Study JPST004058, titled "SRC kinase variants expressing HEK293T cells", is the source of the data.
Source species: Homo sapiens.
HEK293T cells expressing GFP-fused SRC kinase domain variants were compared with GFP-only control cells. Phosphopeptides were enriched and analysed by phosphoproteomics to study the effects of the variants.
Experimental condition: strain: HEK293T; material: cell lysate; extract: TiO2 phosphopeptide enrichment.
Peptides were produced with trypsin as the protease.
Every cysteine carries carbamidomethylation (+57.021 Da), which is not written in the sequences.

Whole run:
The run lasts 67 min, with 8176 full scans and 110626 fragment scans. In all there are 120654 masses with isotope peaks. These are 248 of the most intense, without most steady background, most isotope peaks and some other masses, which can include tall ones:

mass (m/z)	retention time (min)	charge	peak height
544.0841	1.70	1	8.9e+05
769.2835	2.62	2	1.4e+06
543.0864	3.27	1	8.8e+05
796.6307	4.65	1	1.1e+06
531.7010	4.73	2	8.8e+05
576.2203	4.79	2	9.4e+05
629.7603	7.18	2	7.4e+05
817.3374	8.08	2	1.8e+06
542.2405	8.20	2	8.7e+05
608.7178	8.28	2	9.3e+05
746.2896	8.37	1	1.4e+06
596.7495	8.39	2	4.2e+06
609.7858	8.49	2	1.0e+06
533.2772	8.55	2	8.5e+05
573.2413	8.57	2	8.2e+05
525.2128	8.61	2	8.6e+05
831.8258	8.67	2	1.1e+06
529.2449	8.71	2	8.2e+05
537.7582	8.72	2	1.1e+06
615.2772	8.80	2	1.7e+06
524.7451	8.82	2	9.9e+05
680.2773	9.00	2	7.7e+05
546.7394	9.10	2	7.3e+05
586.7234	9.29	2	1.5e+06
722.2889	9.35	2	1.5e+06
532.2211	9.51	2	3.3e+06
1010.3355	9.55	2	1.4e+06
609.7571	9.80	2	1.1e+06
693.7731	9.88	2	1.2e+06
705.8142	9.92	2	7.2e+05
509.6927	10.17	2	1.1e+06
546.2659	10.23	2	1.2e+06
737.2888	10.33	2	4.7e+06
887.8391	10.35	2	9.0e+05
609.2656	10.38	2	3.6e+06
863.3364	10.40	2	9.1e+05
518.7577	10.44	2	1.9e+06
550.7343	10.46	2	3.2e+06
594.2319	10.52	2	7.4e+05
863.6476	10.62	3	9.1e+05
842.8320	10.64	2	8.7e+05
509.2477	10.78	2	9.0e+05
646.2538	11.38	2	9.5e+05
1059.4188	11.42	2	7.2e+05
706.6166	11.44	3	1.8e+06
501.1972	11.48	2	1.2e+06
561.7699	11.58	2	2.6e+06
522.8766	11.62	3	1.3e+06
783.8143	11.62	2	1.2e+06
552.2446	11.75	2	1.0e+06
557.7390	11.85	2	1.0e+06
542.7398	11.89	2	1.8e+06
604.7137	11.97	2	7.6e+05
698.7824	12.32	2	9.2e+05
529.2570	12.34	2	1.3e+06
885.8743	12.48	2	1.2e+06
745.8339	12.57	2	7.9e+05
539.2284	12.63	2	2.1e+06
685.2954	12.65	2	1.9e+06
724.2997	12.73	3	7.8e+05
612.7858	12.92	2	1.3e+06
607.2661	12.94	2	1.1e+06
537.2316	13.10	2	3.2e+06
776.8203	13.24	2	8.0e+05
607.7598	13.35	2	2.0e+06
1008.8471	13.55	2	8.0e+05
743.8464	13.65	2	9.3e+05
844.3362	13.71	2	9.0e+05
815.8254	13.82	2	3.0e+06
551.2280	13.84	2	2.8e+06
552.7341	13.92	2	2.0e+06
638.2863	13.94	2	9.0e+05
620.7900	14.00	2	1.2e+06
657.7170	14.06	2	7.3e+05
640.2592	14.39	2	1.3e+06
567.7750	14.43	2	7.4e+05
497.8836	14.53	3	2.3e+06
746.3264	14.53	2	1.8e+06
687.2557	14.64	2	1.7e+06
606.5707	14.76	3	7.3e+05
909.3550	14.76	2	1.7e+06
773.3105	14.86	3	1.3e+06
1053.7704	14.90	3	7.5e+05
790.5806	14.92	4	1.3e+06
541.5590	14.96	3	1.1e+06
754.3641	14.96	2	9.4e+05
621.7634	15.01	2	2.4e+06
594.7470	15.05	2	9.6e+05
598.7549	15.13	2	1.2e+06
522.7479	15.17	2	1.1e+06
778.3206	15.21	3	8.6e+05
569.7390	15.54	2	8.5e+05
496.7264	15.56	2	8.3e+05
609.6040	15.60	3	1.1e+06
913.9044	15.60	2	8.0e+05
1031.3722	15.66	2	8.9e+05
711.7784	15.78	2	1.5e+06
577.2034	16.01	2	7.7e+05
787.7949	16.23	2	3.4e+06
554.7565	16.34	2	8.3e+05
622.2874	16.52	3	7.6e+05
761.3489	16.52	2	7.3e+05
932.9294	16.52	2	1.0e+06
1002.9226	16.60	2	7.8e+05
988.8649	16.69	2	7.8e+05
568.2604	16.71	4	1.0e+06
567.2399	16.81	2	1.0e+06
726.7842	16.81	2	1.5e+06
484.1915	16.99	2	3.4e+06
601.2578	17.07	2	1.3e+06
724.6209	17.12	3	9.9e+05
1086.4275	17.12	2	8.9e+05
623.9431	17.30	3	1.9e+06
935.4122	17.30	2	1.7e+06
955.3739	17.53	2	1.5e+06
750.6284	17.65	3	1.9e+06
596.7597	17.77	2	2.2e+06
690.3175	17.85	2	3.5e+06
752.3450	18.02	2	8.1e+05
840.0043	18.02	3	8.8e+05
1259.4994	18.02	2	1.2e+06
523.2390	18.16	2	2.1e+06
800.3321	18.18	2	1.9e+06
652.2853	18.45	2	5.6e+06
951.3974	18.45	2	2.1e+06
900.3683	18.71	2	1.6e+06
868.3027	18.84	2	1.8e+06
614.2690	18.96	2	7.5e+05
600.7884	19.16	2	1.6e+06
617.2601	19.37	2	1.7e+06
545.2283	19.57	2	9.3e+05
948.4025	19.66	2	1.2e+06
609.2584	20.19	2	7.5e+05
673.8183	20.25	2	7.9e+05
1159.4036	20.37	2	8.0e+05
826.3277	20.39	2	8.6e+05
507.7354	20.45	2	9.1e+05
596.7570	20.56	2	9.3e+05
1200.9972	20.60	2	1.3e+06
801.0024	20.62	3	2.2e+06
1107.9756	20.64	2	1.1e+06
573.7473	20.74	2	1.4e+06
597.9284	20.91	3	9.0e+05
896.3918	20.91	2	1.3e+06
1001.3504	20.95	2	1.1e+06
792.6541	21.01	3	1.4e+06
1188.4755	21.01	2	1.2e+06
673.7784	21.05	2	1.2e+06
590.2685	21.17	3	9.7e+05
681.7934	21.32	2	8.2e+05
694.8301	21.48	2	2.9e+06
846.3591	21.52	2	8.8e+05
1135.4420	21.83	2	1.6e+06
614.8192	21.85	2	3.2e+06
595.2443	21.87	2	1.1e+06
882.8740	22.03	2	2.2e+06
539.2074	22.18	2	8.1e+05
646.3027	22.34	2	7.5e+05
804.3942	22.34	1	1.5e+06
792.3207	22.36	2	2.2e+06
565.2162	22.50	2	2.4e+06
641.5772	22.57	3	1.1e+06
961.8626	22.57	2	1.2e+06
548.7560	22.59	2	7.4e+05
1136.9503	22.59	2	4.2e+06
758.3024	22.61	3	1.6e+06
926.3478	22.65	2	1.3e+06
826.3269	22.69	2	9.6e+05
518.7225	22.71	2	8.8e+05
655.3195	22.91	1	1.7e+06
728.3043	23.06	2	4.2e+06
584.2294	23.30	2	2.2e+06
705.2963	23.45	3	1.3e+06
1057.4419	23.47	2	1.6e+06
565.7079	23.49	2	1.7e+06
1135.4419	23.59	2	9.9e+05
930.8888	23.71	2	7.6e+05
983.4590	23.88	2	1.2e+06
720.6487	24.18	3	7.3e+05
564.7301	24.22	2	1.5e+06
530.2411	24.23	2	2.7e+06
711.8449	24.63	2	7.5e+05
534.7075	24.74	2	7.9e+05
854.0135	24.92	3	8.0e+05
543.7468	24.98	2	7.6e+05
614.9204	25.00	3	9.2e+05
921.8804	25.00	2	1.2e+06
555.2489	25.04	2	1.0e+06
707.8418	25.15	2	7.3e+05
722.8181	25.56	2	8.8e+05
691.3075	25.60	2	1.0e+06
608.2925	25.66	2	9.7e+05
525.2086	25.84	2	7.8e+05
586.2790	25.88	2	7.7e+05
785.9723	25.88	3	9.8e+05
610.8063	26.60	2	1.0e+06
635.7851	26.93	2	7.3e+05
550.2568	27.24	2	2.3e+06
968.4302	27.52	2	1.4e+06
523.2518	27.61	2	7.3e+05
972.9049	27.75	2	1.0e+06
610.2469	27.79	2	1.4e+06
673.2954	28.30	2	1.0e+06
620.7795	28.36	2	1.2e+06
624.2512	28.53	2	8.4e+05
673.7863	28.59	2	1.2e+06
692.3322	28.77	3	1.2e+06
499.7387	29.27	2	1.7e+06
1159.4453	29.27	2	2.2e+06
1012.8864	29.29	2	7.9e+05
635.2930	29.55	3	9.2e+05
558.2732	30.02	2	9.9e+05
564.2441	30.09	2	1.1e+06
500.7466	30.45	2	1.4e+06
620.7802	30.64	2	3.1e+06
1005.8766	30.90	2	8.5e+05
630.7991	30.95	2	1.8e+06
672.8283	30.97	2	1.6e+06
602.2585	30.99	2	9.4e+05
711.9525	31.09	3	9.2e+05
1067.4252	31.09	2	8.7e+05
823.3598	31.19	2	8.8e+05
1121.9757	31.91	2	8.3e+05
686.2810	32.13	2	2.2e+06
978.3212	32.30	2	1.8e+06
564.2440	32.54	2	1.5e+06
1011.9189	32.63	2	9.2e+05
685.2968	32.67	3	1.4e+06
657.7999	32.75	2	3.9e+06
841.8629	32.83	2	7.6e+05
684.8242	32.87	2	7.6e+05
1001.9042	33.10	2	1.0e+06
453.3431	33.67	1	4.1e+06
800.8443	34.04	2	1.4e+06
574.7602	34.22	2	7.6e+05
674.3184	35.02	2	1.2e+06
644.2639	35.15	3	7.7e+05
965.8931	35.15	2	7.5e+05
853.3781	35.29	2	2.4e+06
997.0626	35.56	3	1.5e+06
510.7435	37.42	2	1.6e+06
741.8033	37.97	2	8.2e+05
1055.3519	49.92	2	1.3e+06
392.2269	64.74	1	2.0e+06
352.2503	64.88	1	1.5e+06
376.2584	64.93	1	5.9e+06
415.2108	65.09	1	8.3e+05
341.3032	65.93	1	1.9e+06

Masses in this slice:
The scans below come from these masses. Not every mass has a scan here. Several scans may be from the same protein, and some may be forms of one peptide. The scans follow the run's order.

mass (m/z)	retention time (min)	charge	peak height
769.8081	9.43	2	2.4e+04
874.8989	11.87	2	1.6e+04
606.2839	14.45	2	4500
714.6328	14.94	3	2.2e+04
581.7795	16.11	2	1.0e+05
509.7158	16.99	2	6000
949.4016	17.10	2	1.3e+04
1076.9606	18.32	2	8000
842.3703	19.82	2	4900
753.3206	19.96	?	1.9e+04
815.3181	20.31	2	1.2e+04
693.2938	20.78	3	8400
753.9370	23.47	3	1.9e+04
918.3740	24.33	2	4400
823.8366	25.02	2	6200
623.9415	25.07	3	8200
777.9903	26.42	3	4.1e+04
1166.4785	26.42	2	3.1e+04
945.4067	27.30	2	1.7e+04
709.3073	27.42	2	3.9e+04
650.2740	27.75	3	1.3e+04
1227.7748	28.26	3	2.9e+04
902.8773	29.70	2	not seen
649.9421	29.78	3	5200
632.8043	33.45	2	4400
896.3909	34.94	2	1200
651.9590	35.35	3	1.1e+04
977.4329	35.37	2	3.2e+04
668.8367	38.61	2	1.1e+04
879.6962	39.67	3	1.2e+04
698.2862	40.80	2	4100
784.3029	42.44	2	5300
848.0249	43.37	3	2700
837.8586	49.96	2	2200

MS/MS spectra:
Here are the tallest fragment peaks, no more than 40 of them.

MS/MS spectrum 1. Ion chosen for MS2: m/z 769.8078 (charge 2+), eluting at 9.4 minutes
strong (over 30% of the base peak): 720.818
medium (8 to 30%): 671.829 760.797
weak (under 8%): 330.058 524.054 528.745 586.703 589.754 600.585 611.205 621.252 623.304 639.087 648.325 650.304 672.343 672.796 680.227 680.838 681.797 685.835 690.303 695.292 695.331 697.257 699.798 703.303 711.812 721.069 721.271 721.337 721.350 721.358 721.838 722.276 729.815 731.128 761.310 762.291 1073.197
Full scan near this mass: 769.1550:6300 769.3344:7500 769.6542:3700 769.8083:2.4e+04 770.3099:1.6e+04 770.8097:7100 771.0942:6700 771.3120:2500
Best candidate: AKS(+79.97)DES(+79.97)IKEEDK (90%)
Explained peaks: 720.818 -> parent-H3PO4++; 760.797 -> parent-H2O++; 680.227 -> b6-H3PO4; 611.205 -> b5; 648.325 -> y5; 621.252 -> y10-H3PO4++

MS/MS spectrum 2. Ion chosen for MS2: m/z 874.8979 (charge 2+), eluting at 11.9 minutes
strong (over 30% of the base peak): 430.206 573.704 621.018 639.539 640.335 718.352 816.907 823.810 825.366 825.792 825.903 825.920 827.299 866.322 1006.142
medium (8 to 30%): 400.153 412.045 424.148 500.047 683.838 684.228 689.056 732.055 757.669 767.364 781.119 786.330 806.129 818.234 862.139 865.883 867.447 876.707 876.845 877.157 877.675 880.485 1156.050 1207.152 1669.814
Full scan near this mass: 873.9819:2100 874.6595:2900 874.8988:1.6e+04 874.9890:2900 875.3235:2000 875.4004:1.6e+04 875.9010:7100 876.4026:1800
Best candidate: SKS(+79.97)DGEAKPEPSPSPR (75%) / S(+79.97)KSDGEAKPEPSPSPR (15%)
Localization is not certain.
Explained peaks (first sequence): 825.903 -> parent-H3PO4++; 640.335 -> y6; 718.352 -> y14-H3PO4++; 866.322 -> b8-NH3; 683.838 -> y13++; 865.883 -> parent-H2O++; 684.228 -> b6

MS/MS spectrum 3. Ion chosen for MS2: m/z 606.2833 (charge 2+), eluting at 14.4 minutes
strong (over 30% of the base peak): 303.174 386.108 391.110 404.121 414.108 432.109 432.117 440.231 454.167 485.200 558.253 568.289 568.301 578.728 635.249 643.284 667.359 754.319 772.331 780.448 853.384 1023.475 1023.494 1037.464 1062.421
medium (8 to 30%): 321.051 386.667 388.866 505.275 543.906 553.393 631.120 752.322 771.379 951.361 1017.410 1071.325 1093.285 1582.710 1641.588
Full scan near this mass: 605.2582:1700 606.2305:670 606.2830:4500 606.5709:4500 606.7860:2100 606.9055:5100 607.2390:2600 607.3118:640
Best candidate: TSY(+79.97)LVQHQR (99%)
Explained peaks: 780.448 -> y6; 667.359 -> y5; 303.174 -> y2; 1037.464 -> b8; 754.319 -> b6-H2O; 432.117 -> b3; 414.108 -> b3-H2O; 568.289 -> y4; 440.231 -> y3; 404.121 -> a3; 772.331 -> b6; 1023.475 -> y7

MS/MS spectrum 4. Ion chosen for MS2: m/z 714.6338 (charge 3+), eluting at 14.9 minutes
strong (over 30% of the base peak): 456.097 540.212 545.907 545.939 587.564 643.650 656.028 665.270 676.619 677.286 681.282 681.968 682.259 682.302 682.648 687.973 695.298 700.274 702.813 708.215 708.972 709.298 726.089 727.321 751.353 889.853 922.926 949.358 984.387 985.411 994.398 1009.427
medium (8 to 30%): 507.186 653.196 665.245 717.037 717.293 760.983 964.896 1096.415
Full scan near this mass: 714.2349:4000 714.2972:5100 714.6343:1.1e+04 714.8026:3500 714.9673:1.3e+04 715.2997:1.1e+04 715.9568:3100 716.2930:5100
Best candidate: not identified

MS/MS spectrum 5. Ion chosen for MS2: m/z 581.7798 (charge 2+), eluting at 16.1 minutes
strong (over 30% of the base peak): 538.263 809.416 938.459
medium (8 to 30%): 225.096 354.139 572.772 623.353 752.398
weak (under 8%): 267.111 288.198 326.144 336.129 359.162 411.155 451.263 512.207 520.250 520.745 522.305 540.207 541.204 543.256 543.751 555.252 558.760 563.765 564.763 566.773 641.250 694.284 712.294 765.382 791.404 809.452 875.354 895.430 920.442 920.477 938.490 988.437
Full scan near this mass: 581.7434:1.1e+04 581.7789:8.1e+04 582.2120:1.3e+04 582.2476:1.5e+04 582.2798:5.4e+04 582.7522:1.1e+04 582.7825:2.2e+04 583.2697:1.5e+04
Best candidate: SHEGETAYIR (99%)
Explained peaks: 938.459 -> y8; 809.416 -> y7; 538.263 -> y9++; 354.139 -> b3; 623.353 -> y5; 572.772 -> parent-H2O++; 225.096 -> b2; 752.398 -> y6; 540.207 -> b5; 920.442 -> y8-H2O; 875.354 -> b8; 712.294 -> b7; 336.129 -> b3-H2O; 522.305 -> y4; 694.284 -> b7-H2O; 451.263 -> y3; 512.207 -> a5; 267.111 -> int HE; 326.144 -> a3; 791.404 -> y7-H2O; 411.155 -> b4; 288.198 -> y2; 988.437 -> b9; 641.250 -> b6

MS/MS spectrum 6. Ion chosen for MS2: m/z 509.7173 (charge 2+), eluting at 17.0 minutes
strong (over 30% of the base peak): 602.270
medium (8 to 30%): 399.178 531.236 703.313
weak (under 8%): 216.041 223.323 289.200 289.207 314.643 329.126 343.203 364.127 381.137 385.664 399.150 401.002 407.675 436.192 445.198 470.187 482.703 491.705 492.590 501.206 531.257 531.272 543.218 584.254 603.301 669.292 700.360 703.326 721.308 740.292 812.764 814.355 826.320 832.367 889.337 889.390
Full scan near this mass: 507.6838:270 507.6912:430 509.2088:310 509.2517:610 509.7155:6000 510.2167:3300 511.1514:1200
Best candidate: EGETAY(+79.97)IR (99%)
Explained peaks: 602.270 -> y4; 703.313 -> y5; 531.236 -> y3; 832.367 -> y6; 814.355 -> y6-H2O; 399.150 -> b4-H2O; 436.192 -> y7-H2O++; 501.206 -> parent-NH3++; 470.187 -> b5-H2O; 445.198 -> y7++; 889.390 -> y7

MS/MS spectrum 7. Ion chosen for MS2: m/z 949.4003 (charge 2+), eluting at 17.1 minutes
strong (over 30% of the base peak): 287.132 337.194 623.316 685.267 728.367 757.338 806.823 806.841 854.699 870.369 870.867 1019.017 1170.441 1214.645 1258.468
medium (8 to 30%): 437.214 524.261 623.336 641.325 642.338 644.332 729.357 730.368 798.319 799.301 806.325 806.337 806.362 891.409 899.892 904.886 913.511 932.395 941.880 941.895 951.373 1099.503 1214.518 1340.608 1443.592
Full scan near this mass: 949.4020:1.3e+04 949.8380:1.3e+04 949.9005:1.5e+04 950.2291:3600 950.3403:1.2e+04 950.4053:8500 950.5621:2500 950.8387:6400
Best candidate: SAGAPASVSGQDADGSTS(+79.97)PR (55%) / SAGAPASVSGQDADGS(+79.97)TSPR (25%) / SAGAPASVSGQDADGST(+79.97)SPR (5%)
Localization is not certain.
Explained peaks (first sequence): 1170.441 -> y11; 870.867 -> y18++ iso1; 757.338 -> y16-H3PO4++; 870.369 -> y18++; 287.132 -> b4; 728.367 -> b9; 623.316 -> b8-H2O; 1214.518 -> b14; 799.301 -> y7; 641.325 -> b8; 806.337 -> y16++; 437.214 -> b6-H2O; 1443.592 -> y14; 1099.503 -> b13

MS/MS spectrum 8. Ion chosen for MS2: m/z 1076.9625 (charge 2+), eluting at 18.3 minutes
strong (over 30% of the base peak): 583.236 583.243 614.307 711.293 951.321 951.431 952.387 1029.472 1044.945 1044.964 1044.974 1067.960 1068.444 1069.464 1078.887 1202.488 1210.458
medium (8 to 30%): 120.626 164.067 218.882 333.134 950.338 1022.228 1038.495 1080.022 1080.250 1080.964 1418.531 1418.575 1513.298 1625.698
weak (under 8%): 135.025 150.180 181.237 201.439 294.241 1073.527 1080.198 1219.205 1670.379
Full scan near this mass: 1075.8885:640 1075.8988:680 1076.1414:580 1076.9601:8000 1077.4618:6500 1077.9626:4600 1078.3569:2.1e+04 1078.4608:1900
Best candidate: KINEELESQY(+79.97)QQSM(+15.99)DSK (45%) / KINEELES(+79.97)QYQQSM(+15.99)DSK (45%)
Localization is not certain.
Explained peaks (first sequence): 1068.444 -> parent-NH3++; 1044.964 -> parent-CH4SO++; 1210.458 -> y9; 711.293 -> y6; 1067.960 -> parent-H2O++; 614.307 -> b5; 583.243 -> y5

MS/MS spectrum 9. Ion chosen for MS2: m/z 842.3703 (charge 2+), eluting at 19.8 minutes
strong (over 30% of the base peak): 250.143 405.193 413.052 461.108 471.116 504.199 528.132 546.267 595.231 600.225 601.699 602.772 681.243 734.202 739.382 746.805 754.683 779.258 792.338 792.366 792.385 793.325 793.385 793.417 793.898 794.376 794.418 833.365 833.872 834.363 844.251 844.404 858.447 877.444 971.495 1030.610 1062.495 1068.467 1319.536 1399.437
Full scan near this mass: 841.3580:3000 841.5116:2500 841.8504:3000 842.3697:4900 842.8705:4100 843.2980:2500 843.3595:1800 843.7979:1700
Best candidate: HAY(+79.97)GLGEHYNSVTR (60%)
Explained peaks: 793.385 -> parent-H3PO4++; 746.805 -> b13-NH3++; 1062.495 -> y9; 833.872 -> parent-H2O++ iso1; 739.382 -> y6; 833.365 -> parent-H2O++

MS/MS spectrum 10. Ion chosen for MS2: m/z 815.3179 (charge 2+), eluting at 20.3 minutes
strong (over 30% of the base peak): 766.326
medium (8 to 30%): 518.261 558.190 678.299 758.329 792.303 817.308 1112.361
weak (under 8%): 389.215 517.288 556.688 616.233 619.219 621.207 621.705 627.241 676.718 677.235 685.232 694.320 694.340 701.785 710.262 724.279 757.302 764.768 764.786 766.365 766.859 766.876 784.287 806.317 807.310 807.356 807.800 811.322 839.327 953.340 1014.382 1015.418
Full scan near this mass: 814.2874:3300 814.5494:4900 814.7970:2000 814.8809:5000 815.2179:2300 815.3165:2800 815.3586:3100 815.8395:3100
Best candidate: LFQECCPHS(+79.97)TDR (65%) / LFQECCPHST(+79.97)DR (35%)
Localization is not certain.
Explained peaks (first sequence): 766.326 -> parent-H3PO4++; 792.303 -> y6; 518.261 -> b4; 1112.361 -> y8; 558.190 -> y4; 678.299 -> b5; 389.215 -> b3; 677.235 -> y5-H2O; 1014.382 -> y8-H3PO4; 685.232 -> y10++; 694.320 -> y6-H3PO4; 806.317 -> parent-H2O++; 676.718 -> y10-NH3++; 556.688 -> y8++; 621.705 -> y9++ iso1; 621.207 -> y9++

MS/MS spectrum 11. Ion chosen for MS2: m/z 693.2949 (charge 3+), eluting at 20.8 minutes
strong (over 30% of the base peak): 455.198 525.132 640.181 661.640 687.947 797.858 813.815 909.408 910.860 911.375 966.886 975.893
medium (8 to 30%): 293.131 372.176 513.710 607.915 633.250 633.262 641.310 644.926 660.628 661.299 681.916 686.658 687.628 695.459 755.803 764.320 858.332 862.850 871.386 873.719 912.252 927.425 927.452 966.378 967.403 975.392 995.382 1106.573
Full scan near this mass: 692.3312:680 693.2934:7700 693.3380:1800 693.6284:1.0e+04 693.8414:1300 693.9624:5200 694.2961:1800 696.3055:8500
Best candidate: KEPVDEDLY(+79.97)PEHY(+79.97)RK (90%)
Explained peaks: 910.860 -> y13++; 455.198 -> y6++; 966.886 -> y14-NH3++; 909.408 -> y6; 966.378 -> b14++; 660.628 -> parent-H3PO4+++; 687.628 -> parent-NH3+++; 633.262 -> y8++; 975.392 -> y14++

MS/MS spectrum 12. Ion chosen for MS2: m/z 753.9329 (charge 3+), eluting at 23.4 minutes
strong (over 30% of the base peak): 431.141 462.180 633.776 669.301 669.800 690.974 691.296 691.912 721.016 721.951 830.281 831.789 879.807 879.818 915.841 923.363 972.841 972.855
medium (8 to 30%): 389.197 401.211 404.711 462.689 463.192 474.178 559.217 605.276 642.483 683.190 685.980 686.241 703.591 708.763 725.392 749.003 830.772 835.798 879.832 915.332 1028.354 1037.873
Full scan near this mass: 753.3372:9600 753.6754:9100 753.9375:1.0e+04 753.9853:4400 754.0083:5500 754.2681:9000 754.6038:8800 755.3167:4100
Best candidate: DAEDAVY(+79.97)GRDGYDY(+79.97)DGYR (35%) / DAEDAVY(+79.97)GRDGY(+79.97)DYDGYR (25%) / DAEDAVY(+79.97)GRDGYDYDGY(+79.97)R (15%)
Localization is not certain.
Explained peaks (first sequence): 830.281 -> y12++; 879.818 -> y13++; 915.841 -> y14++ iso1; 691.912 -> y16+++; 972.841 -> y15++; 431.141 -> b4; 915.332 -> y14++; 708.763 -> y11++; 1028.354 -> y16-H2O++

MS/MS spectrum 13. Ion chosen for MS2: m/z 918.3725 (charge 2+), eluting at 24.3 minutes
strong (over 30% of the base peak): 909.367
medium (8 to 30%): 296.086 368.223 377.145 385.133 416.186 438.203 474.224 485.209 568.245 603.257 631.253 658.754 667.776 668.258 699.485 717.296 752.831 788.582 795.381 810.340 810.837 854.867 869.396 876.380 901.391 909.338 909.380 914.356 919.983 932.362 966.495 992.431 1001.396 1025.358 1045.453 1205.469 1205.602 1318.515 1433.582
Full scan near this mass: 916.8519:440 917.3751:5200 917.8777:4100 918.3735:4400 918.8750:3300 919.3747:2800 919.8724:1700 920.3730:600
Best candidate: ESDAVECLNY(+79.97)QHYK (75%) / ESDAVECLNYQHY(+79.97)K (25%)
Localization is not certain.
Explained peaks (first sequence): 909.367 -> parent-H2O++; 932.362 -> y6; 1045.453 -> y7; 385.133 -> b4-H2O; 631.253 -> b6; 752.831 -> y11++; 658.754 -> y9-H2O++; 1205.469 -> y8; 717.296 -> y10++; 810.837 -> y12++ iso1; 1433.582 -> y10; 1001.396 -> b9-NH3; 869.396 -> parent-H3PO4++; 667.776 -> y9++; 810.340 -> y12++; 603.257 -> a6

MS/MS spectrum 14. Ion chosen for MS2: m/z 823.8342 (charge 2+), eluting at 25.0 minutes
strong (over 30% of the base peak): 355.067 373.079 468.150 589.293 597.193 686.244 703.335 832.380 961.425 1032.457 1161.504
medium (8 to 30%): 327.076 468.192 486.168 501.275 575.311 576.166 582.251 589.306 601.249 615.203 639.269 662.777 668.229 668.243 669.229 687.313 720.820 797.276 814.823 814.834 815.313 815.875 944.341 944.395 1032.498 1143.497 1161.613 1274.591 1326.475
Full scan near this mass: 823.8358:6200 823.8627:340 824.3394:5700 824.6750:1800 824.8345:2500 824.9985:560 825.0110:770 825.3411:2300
Best candidate: EY(+79.97)LEAEENGDLER (99%)
Explained peaks: 832.380 -> y7; 597.193 -> b4-H2O; 1032.457 -> y9; 703.335 -> y6; 961.425 -> y8; 468.150 -> b3-H2O; 686.244 -> b5; 355.067 -> b2-H2O; 589.293 -> y5; 1161.504 -> y10; 373.079 -> b2; 814.823 -> parent-H2O++; 486.168 -> b3; 944.341 -> b7; 615.203 -> b4; 797.276 -> b6-H2O; 668.229 -> b5-H2O; 944.395 -> y8-NH3; 1143.497 -> y10-H2O; 1274.591 -> y11; 815.313 -> parent-NH3++; 1326.475 -> b11-NH3

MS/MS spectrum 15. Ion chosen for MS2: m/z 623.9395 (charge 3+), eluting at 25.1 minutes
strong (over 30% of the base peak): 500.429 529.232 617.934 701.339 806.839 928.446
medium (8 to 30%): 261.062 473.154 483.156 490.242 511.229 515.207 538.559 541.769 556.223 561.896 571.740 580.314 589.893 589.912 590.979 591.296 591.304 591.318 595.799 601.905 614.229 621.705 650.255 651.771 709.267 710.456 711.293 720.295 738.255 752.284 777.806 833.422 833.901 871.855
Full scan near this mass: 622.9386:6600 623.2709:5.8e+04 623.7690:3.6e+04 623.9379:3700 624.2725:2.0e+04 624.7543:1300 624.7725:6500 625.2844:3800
Against scan 11, the neutral mass is about 208.07 Da lighter. Shifted by that mass, divided by the ion's charge: scan 11's y6 to 701.339 (y5 here), y8++ to 529.232 (y7++ here), y13++ to 806.839 (y12++ here).
Best candidate: KEPVDEDLY(+79.97)PEHYR (60%)
Explained peaks: 701.339 -> y5; 806.839 -> y12++; 617.934 -> parent-H2O+++; 529.232 -> y7++; 556.223 -> int PVDED

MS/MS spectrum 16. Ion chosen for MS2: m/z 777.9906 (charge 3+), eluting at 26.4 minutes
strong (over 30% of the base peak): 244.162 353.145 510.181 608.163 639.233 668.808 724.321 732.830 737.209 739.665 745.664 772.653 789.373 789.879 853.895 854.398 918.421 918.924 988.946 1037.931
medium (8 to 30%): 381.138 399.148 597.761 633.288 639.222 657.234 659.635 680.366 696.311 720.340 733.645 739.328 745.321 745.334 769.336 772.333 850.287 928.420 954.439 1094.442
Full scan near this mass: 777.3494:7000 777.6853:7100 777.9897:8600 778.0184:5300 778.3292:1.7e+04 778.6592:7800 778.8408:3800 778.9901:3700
Best candidate: EES(+79.97)AEELQAAEHPDEVEDPK (90%)
Explained peaks: 918.924 -> y16++ iso1; 732.830 -> y13++; 854.398 -> y15++ iso1; 668.808 -> y12++; 918.421 -> y16++; 608.163 -> b5-H2O; 853.895 -> y15++; 244.162 -> y2; 789.373 -> y14++; 724.321 -> y13-NH3++; 737.209 -> b6-H2O; 633.288 -> y11++; 928.420 -> y8; 399.148 -> b4-H3PO4; 850.287 -> b7-H2O; 597.761 -> y10++; 657.234 -> b6-H3PO4; 745.334 -> parent-H3PO4+++

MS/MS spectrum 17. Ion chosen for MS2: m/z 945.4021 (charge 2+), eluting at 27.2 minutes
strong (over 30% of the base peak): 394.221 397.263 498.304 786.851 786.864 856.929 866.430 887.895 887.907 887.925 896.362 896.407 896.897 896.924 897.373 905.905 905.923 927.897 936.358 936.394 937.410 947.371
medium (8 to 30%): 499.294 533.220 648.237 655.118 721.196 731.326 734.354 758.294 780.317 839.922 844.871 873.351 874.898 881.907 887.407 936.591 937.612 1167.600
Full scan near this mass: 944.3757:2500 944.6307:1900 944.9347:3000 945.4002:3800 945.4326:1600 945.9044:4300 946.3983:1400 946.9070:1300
Best candidate: SDDSKS(+79.97)S(+79.97)SPELVTHLK (25%) / SDDSKSS(+79.97)S(+79.97)PELVTHLK (20%) / SDDSKS(+79.97)SS(+79.97)PELVTHLK (15%) / S(+79.97)DDSKSSS(+79.97)PELVTHLK (5%)
Localization is not certain.
Explained peaks (first sequence): 896.407 -> parent-H3PO4++; 498.304 -> y4; 786.851 -> y13++; 397.263 -> y3; 936.394 -> parent-H2O++; 533.220 -> b5

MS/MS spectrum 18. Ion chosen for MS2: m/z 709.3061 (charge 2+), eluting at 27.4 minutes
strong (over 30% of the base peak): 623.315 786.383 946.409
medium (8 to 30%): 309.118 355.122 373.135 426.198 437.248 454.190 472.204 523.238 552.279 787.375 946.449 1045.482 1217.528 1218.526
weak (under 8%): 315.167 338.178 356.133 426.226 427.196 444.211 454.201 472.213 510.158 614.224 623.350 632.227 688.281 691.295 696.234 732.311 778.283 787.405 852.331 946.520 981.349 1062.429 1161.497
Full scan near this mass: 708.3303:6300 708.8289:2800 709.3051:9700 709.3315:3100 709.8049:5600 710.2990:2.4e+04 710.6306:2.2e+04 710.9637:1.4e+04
Best candidate: EAGDVCYADVYR (99%)
Explained peaks: 946.409 -> y7; 786.383 -> y6; 623.315 -> y5; 1045.482 -> y8; 552.279 -> y4; 373.135 -> b4; 472.204 -> b5; 454.190 -> b5-H2O; 437.248 -> y3; 523.238 -> y8++; 355.122 -> b4-H2O; 1217.528 -> y10; 338.178 -> y2; 614.224 -> b6-H2O; 632.227 -> b6; 444.211 -> a5; 981.349 -> b9; 1062.429 -> b10-H2O

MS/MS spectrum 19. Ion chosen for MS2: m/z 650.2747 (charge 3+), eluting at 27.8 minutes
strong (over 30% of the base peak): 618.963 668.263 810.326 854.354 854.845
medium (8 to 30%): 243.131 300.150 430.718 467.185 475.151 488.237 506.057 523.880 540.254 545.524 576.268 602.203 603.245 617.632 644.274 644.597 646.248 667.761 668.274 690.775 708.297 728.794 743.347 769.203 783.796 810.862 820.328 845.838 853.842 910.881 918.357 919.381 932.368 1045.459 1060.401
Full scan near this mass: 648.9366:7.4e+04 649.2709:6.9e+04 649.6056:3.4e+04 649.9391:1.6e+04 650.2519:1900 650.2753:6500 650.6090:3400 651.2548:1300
Best candidate: LESDAVECLNY(+79.97)QHYK (75%) / LESDAVECLNYQHY(+79.97)K (20%)
Localization is not certain.
Explained peaks (first sequence): 810.326 -> y12++; 644.274 -> parent-H2O+++; 644.597 -> parent-NH3+++; 918.357 -> y14++; 603.245 -> y8++; 1045.459 -> y7; 853.842 -> y13++; 243.131 -> b2; 667.761 -> y9++; 932.368 -> y6; 708.297 -> y10-H2O++; 820.328 -> b13++

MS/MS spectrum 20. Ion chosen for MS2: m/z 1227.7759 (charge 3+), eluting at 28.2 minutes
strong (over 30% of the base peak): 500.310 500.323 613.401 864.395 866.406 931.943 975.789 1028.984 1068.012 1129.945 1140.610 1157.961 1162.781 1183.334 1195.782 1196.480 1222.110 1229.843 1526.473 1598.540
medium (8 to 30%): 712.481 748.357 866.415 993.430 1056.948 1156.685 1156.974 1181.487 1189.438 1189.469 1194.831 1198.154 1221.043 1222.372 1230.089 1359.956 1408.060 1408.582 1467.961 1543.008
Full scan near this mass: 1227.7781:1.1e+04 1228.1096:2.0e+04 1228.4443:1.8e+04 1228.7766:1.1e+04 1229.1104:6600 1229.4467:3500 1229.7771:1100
Best candidate: EVEEDS(+79.97)EDEEMS(+79.97)EDEEDDS(+79.97)SGEEVVIPQKK (30%) / EVEEDS(+79.97)EDEEMS(+79.97)EDEEDDSS(+79.97)GEEVVIPQKK (25%)
Localization is not certain.
Explained peaks (first sequence): 500.323 -> y4; 613.401 -> y5; 1222.110 -> parent-NH3+++; 1056.948 -> y18++; 748.357 -> y13++; 712.481 -> y6; 1408.060 -> y24-H3PO4++; 1156.974 -> y20-H3PO4++

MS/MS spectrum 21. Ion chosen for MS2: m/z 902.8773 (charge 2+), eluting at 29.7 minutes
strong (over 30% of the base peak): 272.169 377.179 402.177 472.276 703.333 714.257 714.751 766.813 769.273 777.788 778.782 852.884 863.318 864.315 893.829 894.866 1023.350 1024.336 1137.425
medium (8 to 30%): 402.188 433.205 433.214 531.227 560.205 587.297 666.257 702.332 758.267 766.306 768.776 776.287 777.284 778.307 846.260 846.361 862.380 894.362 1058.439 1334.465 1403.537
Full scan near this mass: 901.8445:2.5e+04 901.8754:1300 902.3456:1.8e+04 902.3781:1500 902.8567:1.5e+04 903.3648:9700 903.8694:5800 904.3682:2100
Best candidate: CIQCGQY(+79.97)LDDPDLK (90%)
Explained peaks: 472.276 -> y4; 402.177 -> b3; 702.332 -> y6; 587.297 -> y5; 1058.439 -> y8; 766.306 -> y12++; 1403.537 -> y11; 894.362 -> parent-NH3++

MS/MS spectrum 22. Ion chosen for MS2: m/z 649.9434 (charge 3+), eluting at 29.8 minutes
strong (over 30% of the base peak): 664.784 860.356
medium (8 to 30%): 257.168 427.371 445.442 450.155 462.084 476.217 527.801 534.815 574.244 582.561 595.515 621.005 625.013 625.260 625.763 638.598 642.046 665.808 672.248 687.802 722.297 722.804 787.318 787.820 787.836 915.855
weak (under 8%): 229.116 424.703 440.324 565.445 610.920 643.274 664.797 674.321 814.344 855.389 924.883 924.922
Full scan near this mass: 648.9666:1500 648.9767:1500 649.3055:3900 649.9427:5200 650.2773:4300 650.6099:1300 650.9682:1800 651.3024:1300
Best candidate: VEFEDPRDAEDAVY(+79.97)GR (80%)
Explained peaks: 860.356 -> y14++; 664.784 -> y11++; 722.804 -> y12++ iso1; 574.244 -> y4; 722.297 -> y12++; 915.855 -> y15-H2O++; 687.802 -> b12++; 924.883 -> y15++; 229.116 -> b2; 855.389 -> b7-H2O; 643.274 -> b11-H2O++

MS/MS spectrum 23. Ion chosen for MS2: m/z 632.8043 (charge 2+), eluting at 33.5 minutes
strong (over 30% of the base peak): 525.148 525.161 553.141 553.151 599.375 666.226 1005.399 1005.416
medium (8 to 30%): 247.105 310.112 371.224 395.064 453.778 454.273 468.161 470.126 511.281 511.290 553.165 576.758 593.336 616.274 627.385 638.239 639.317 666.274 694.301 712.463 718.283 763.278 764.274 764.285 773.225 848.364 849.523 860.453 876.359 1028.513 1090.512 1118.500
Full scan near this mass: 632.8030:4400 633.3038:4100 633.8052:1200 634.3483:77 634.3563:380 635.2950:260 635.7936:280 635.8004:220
Best candidate: Y(+79.97)DGHLPIEIK (99%)
Explained peaks: 666.226 -> b5; 599.375 -> y5; 525.148 -> a4; 553.141 -> b4; 1005.416 -> b8; 453.778 -> y8++; 371.224 -> y3-H2O; 712.463 -> y6; 1118.500 -> b9; 511.290 -> y9++; 638.239 -> a5; 763.278 -> b6; 849.523 -> y7; 876.359 -> b7

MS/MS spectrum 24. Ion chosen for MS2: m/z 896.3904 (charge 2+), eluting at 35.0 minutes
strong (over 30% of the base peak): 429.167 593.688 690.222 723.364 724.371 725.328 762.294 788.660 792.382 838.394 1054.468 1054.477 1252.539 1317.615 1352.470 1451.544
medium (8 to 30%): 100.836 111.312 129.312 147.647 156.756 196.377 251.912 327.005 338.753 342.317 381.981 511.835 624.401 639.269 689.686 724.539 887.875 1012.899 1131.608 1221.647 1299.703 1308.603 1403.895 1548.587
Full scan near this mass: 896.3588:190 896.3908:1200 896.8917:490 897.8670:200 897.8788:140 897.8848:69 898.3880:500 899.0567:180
Best candidate: GGLLTS(+79.97)EEDSGFSTSPK (35%) / GGLLTSEEDSGFSTS(+79.97)PK (30%) / GGLLT(+79.97)SEEDSGFSTSPK (10%) / GGLLTSEEDS(+79.97)GFSTSPK (10%)
Localization is not certain.
Explained peaks (first sequence): 1054.468 -> y10; 1252.539 -> y12-H3PO4; 792.382 -> y8-H2O; 723.364 -> y7; 1451.544 -> y13; 1548.587 -> b15; 887.875 -> parent-NH3++

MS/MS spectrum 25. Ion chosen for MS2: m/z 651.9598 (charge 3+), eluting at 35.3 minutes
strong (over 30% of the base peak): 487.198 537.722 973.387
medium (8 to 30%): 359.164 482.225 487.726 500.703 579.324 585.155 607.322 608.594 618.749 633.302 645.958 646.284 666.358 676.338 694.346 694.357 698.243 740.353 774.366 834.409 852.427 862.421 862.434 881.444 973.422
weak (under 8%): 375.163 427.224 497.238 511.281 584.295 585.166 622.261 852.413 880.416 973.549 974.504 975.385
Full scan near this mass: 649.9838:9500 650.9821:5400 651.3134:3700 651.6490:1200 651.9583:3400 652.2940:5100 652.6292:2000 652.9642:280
Best candidate: LQHDLSWTPY(+79.97)EDIEK (90%)
Explained peaks: 487.198 -> y7++; 973.387 -> y7; 537.722 -> y8++; 646.284 -> parent-NH3+++; 585.155 -> int PY(+79.97)ED; 645.958 -> parent-H2O+++; 698.243 -> int PY(+79.97)EDI; 579.324 -> a5; 676.338 -> b6-H2O; 666.358 -> a6; 862.421 -> b7-H2O; 694.357 -> b6; 607.322 -> b5; 633.302 -> y5; 880.416 -> b7; 622.261 -> y9-NH3++; 375.163 -> int SWT

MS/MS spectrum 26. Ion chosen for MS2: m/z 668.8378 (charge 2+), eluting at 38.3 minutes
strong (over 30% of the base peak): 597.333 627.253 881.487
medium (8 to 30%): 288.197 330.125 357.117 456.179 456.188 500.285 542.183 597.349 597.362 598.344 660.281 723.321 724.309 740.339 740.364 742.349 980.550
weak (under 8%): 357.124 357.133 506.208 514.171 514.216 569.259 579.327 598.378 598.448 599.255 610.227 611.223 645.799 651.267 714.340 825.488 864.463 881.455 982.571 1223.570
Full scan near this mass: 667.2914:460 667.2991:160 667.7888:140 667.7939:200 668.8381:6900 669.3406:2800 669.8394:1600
Best candidate: IY(+79.97)VGNLPPDIR (99%)
Explained peaks: 597.333 -> y5; 881.487 -> y8; 627.253 -> b5; 740.339 -> b6; 980.550 -> y9; 456.188 -> b3; 500.285 -> y4; 723.321 -> b6-NH3; 1223.570 -> y10; 579.327 -> y5-H2O; 357.124 -> b2; 514.171 -> int Y(+79.97)VGN; 610.227 -> b5-NH3; 599.255 -> a5; 864.463 -> y8-NH3

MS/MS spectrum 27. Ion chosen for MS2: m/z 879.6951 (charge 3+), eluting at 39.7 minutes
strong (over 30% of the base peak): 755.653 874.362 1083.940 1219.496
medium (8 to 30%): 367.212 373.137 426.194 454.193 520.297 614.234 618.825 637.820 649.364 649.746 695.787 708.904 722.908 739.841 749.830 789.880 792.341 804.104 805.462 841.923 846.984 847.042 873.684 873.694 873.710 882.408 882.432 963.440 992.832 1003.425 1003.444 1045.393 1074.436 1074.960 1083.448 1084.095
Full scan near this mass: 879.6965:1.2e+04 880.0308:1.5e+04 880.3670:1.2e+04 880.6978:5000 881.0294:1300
Best candidate: EAGDVCY(+79.97)ADVY(+79.97)RDGTGVVEFVR (55%)
Explained peaks: 1003.425 -> y16++; 873.694 -> parent-H2O+++; 1083.448 -> y17++; 847.042 -> parent-H3PO4+++; 649.364 -> y5; 454.193 -> b5-H2O; 373.137 -> b4; 614.234 -> b6-H2O; 805.462 -> y7; 1074.436 -> y17-H2O++

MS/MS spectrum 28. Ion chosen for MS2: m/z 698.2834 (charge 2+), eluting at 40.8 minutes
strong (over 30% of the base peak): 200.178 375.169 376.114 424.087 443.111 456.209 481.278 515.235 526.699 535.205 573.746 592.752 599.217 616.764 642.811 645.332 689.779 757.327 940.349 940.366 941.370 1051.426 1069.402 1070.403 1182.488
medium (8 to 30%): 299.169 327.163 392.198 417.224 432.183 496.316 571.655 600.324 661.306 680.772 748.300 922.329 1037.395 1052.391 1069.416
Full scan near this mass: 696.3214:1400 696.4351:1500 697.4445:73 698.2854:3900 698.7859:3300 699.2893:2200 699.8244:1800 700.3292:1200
Best candidate: no peptide assigned

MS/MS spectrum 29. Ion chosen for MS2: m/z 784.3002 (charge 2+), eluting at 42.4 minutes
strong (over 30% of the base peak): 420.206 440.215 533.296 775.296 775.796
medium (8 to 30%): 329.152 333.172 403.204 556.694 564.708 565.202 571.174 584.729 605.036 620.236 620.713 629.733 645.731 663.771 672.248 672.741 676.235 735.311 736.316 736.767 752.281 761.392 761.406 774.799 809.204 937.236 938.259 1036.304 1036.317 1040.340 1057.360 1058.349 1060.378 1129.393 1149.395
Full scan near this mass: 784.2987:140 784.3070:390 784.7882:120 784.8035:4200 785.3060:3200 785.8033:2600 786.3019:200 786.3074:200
Best candidate: unidentified

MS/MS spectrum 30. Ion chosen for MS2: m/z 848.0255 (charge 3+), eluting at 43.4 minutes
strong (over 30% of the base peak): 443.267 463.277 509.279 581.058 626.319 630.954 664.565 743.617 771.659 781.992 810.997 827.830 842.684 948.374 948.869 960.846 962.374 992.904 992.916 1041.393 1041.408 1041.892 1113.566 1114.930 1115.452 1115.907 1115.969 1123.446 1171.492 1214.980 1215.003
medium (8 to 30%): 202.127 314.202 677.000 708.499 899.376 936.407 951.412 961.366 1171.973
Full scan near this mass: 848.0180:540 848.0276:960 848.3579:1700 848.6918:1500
Best candidate: LSIFDANESGFES(+79.97)Y(+79.97)EALPQHK (60%) / LSIFDANES(+79.97)GFESY(+79.97)EALPQHK (15%) / LSIFDANES(+79.97)GFES(+79.97)YEALPQHK (10%)
Localization is not certain.
Explained peaks (first sequence): 1041.892 -> y17++ iso1; 948.869 -> y15++ iso1; 1114.930 -> y18++; 509.279 -> y4; 1041.393 -> y17++; 948.374 -> y15++; 1171.492 -> y19++; 743.617 -> y18+++; 1214.980 -> y20++; 443.267 -> b4-H2O; 314.202 -> b3; 899.376 -> y15-H3PO4++

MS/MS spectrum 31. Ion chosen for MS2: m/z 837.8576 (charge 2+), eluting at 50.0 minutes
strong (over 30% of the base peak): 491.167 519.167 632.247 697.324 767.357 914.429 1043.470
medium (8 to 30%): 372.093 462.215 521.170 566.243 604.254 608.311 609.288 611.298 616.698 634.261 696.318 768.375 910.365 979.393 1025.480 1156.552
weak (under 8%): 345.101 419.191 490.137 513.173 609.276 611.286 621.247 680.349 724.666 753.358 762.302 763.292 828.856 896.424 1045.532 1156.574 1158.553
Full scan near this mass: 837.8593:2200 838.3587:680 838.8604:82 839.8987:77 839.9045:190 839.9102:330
Best candidate: GY(+79.97)AFIEFASFEDAK (99%)
Explained peaks: 1043.470 -> y9; 632.247 -> b5; 914.429 -> y8; 767.357 -> y7; 519.167 -> b4; 491.167 -> a4; 372.093 -> b3; 1156.552 -> y10; 696.318 -> y6; 609.288 -> y5; 979.393 -> b8; 604.254 -> a5; 462.215 -> y4; 828.856 -> parent-H2O++; 896.424 -> y8-H2O

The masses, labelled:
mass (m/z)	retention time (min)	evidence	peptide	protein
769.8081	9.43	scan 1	AKS(+79.97)DES(+79.97)IKEEDK	DNMT1
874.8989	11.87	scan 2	SKS(+79.97)DGEAKPEPSPSPR (site uncertain)	DNMT1
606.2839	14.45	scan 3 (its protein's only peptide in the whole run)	TSY(+79.97)LVQHQR	ZKSCAN4 (rests on one peptide)
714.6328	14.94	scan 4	unknown	-
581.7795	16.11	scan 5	SHEGETAYIR	SRSF1
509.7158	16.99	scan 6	EGETAY(+79.97)IR	SRSF1
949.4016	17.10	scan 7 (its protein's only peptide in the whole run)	SAGAPASVSGQDADGSTS(+79.97)PR (site uncertain)	MATK (rests on one peptide)
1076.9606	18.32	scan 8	KINEELESQY(+79.97)QQSM(+15.99)DSK (site uncertain)	SMAP
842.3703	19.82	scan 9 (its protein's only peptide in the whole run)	HAY(+79.97)GLGEHYNSVTR (uncertain)	OTUD6B, if the peptide is right (rests on one peptide)
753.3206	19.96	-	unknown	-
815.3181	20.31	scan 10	LFQECCPHS(+79.97)TDR (site uncertain)	HNRNPK
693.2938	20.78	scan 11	KEPVDEDLY(+79.97)PEHY(+79.97)RK	DNMT1
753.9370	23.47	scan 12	DAEDAVY(+79.97)GRDGYDY(+79.97)DGYR (only a guess)	SRSF1, if the peptide is right
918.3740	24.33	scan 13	ESDAVECLNY(+79.97)QHYK (site uncertain)	HNRNPK
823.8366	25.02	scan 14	EY(+79.97)LEAEENGDLER	ESS2
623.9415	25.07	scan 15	KEPVDEDLY(+79.97)PEHYR (uncertain)	DNMT1, if the peptide is right
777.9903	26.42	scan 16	EES(+79.97)AEELQAAEHPDEVEDPK	SMAP
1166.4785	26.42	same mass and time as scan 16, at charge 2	EES(+79.97)AEELQAAEHPDEVEDPK	SMAP
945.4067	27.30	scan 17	SDDSKS(+79.97)S(+79.97)SPELVTHLK (only a guess)	ARHGAP1, if the peptide is right
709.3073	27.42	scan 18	EAGDVCYADVYR	SRSF1
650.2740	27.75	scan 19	LESDAVECLNY(+79.97)QHYK (site uncertain)	HNRNPK
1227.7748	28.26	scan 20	EVEEDS(+79.97)EDEEMS(+79.97)EDEEDDS(+79.97)SGEEVVIPQKK (only a guess)	NCL, if the peptide is right
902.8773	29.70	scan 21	CIQCGQY(+79.97)LDDPDLK	DNMT1
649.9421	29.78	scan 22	VEFEDPRDAEDAVY(+79.97)GR (uncertain)	SRSF1, if the peptide is right
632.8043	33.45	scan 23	Y(+79.97)DGHLPIEIK	NAMPT
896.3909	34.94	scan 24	GGLLTS(+79.97)EEDSGFSTSPK (only a guess)	ZNF148, if the peptide is right
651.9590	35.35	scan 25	LQHDLSWTPY(+79.97)EDIEK	C1orf50
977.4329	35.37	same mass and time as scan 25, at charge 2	LQHDLSWTPY(+79.97)EDIEK	C1orf50
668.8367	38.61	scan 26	IY(+79.97)VGNLPPDIR	SRSF1
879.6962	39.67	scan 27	EAGDVCY(+79.97)ADVY(+79.97)RDGTGVVEFVR (uncertain)	SRSF1, if the peptide is right
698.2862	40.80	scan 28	unknown	-
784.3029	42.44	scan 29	unknown	-
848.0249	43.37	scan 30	LSIFDANESGFES(+79.97)Y(+79.97)EALPQHK (site uncertain)	DNMT1
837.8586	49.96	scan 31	GY(+79.97)AFIEFASFEDAK	NCL

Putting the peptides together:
- Scans 1, 2, 11, 21 and 30: 5 peptides of DNA (cytosine-5)-methyltransferase 1 (DNMT1, P26358). These scans cover residues 141-156, 187-198, 353-366, 386-406 and 961-975 of its 1616 residues. Scan 15 may belong here too.
- Scans 5, 6, 18 and 26: 4 peptides of Serine/arginine-rich splicing factor 1 (SRSF1, Q07955). These scans cover residues 18-28, 143-154 and 182-191 of its 248 residues. Scans 12, 22 and 27 may belong here too.
- Scans 8 and 16: 2 peptides of Small acidic protein (SMAP, O00193). These scans cover residues 75-91 and 145-164 of its 183 residues.
- Scans 10, 13 and 19: 3 peptides of Heterogeneous nuclear ribonucleoprotein K (HNRNPK, P61978). These scans cover residues 125-139 and 180-191 of its 463 residues.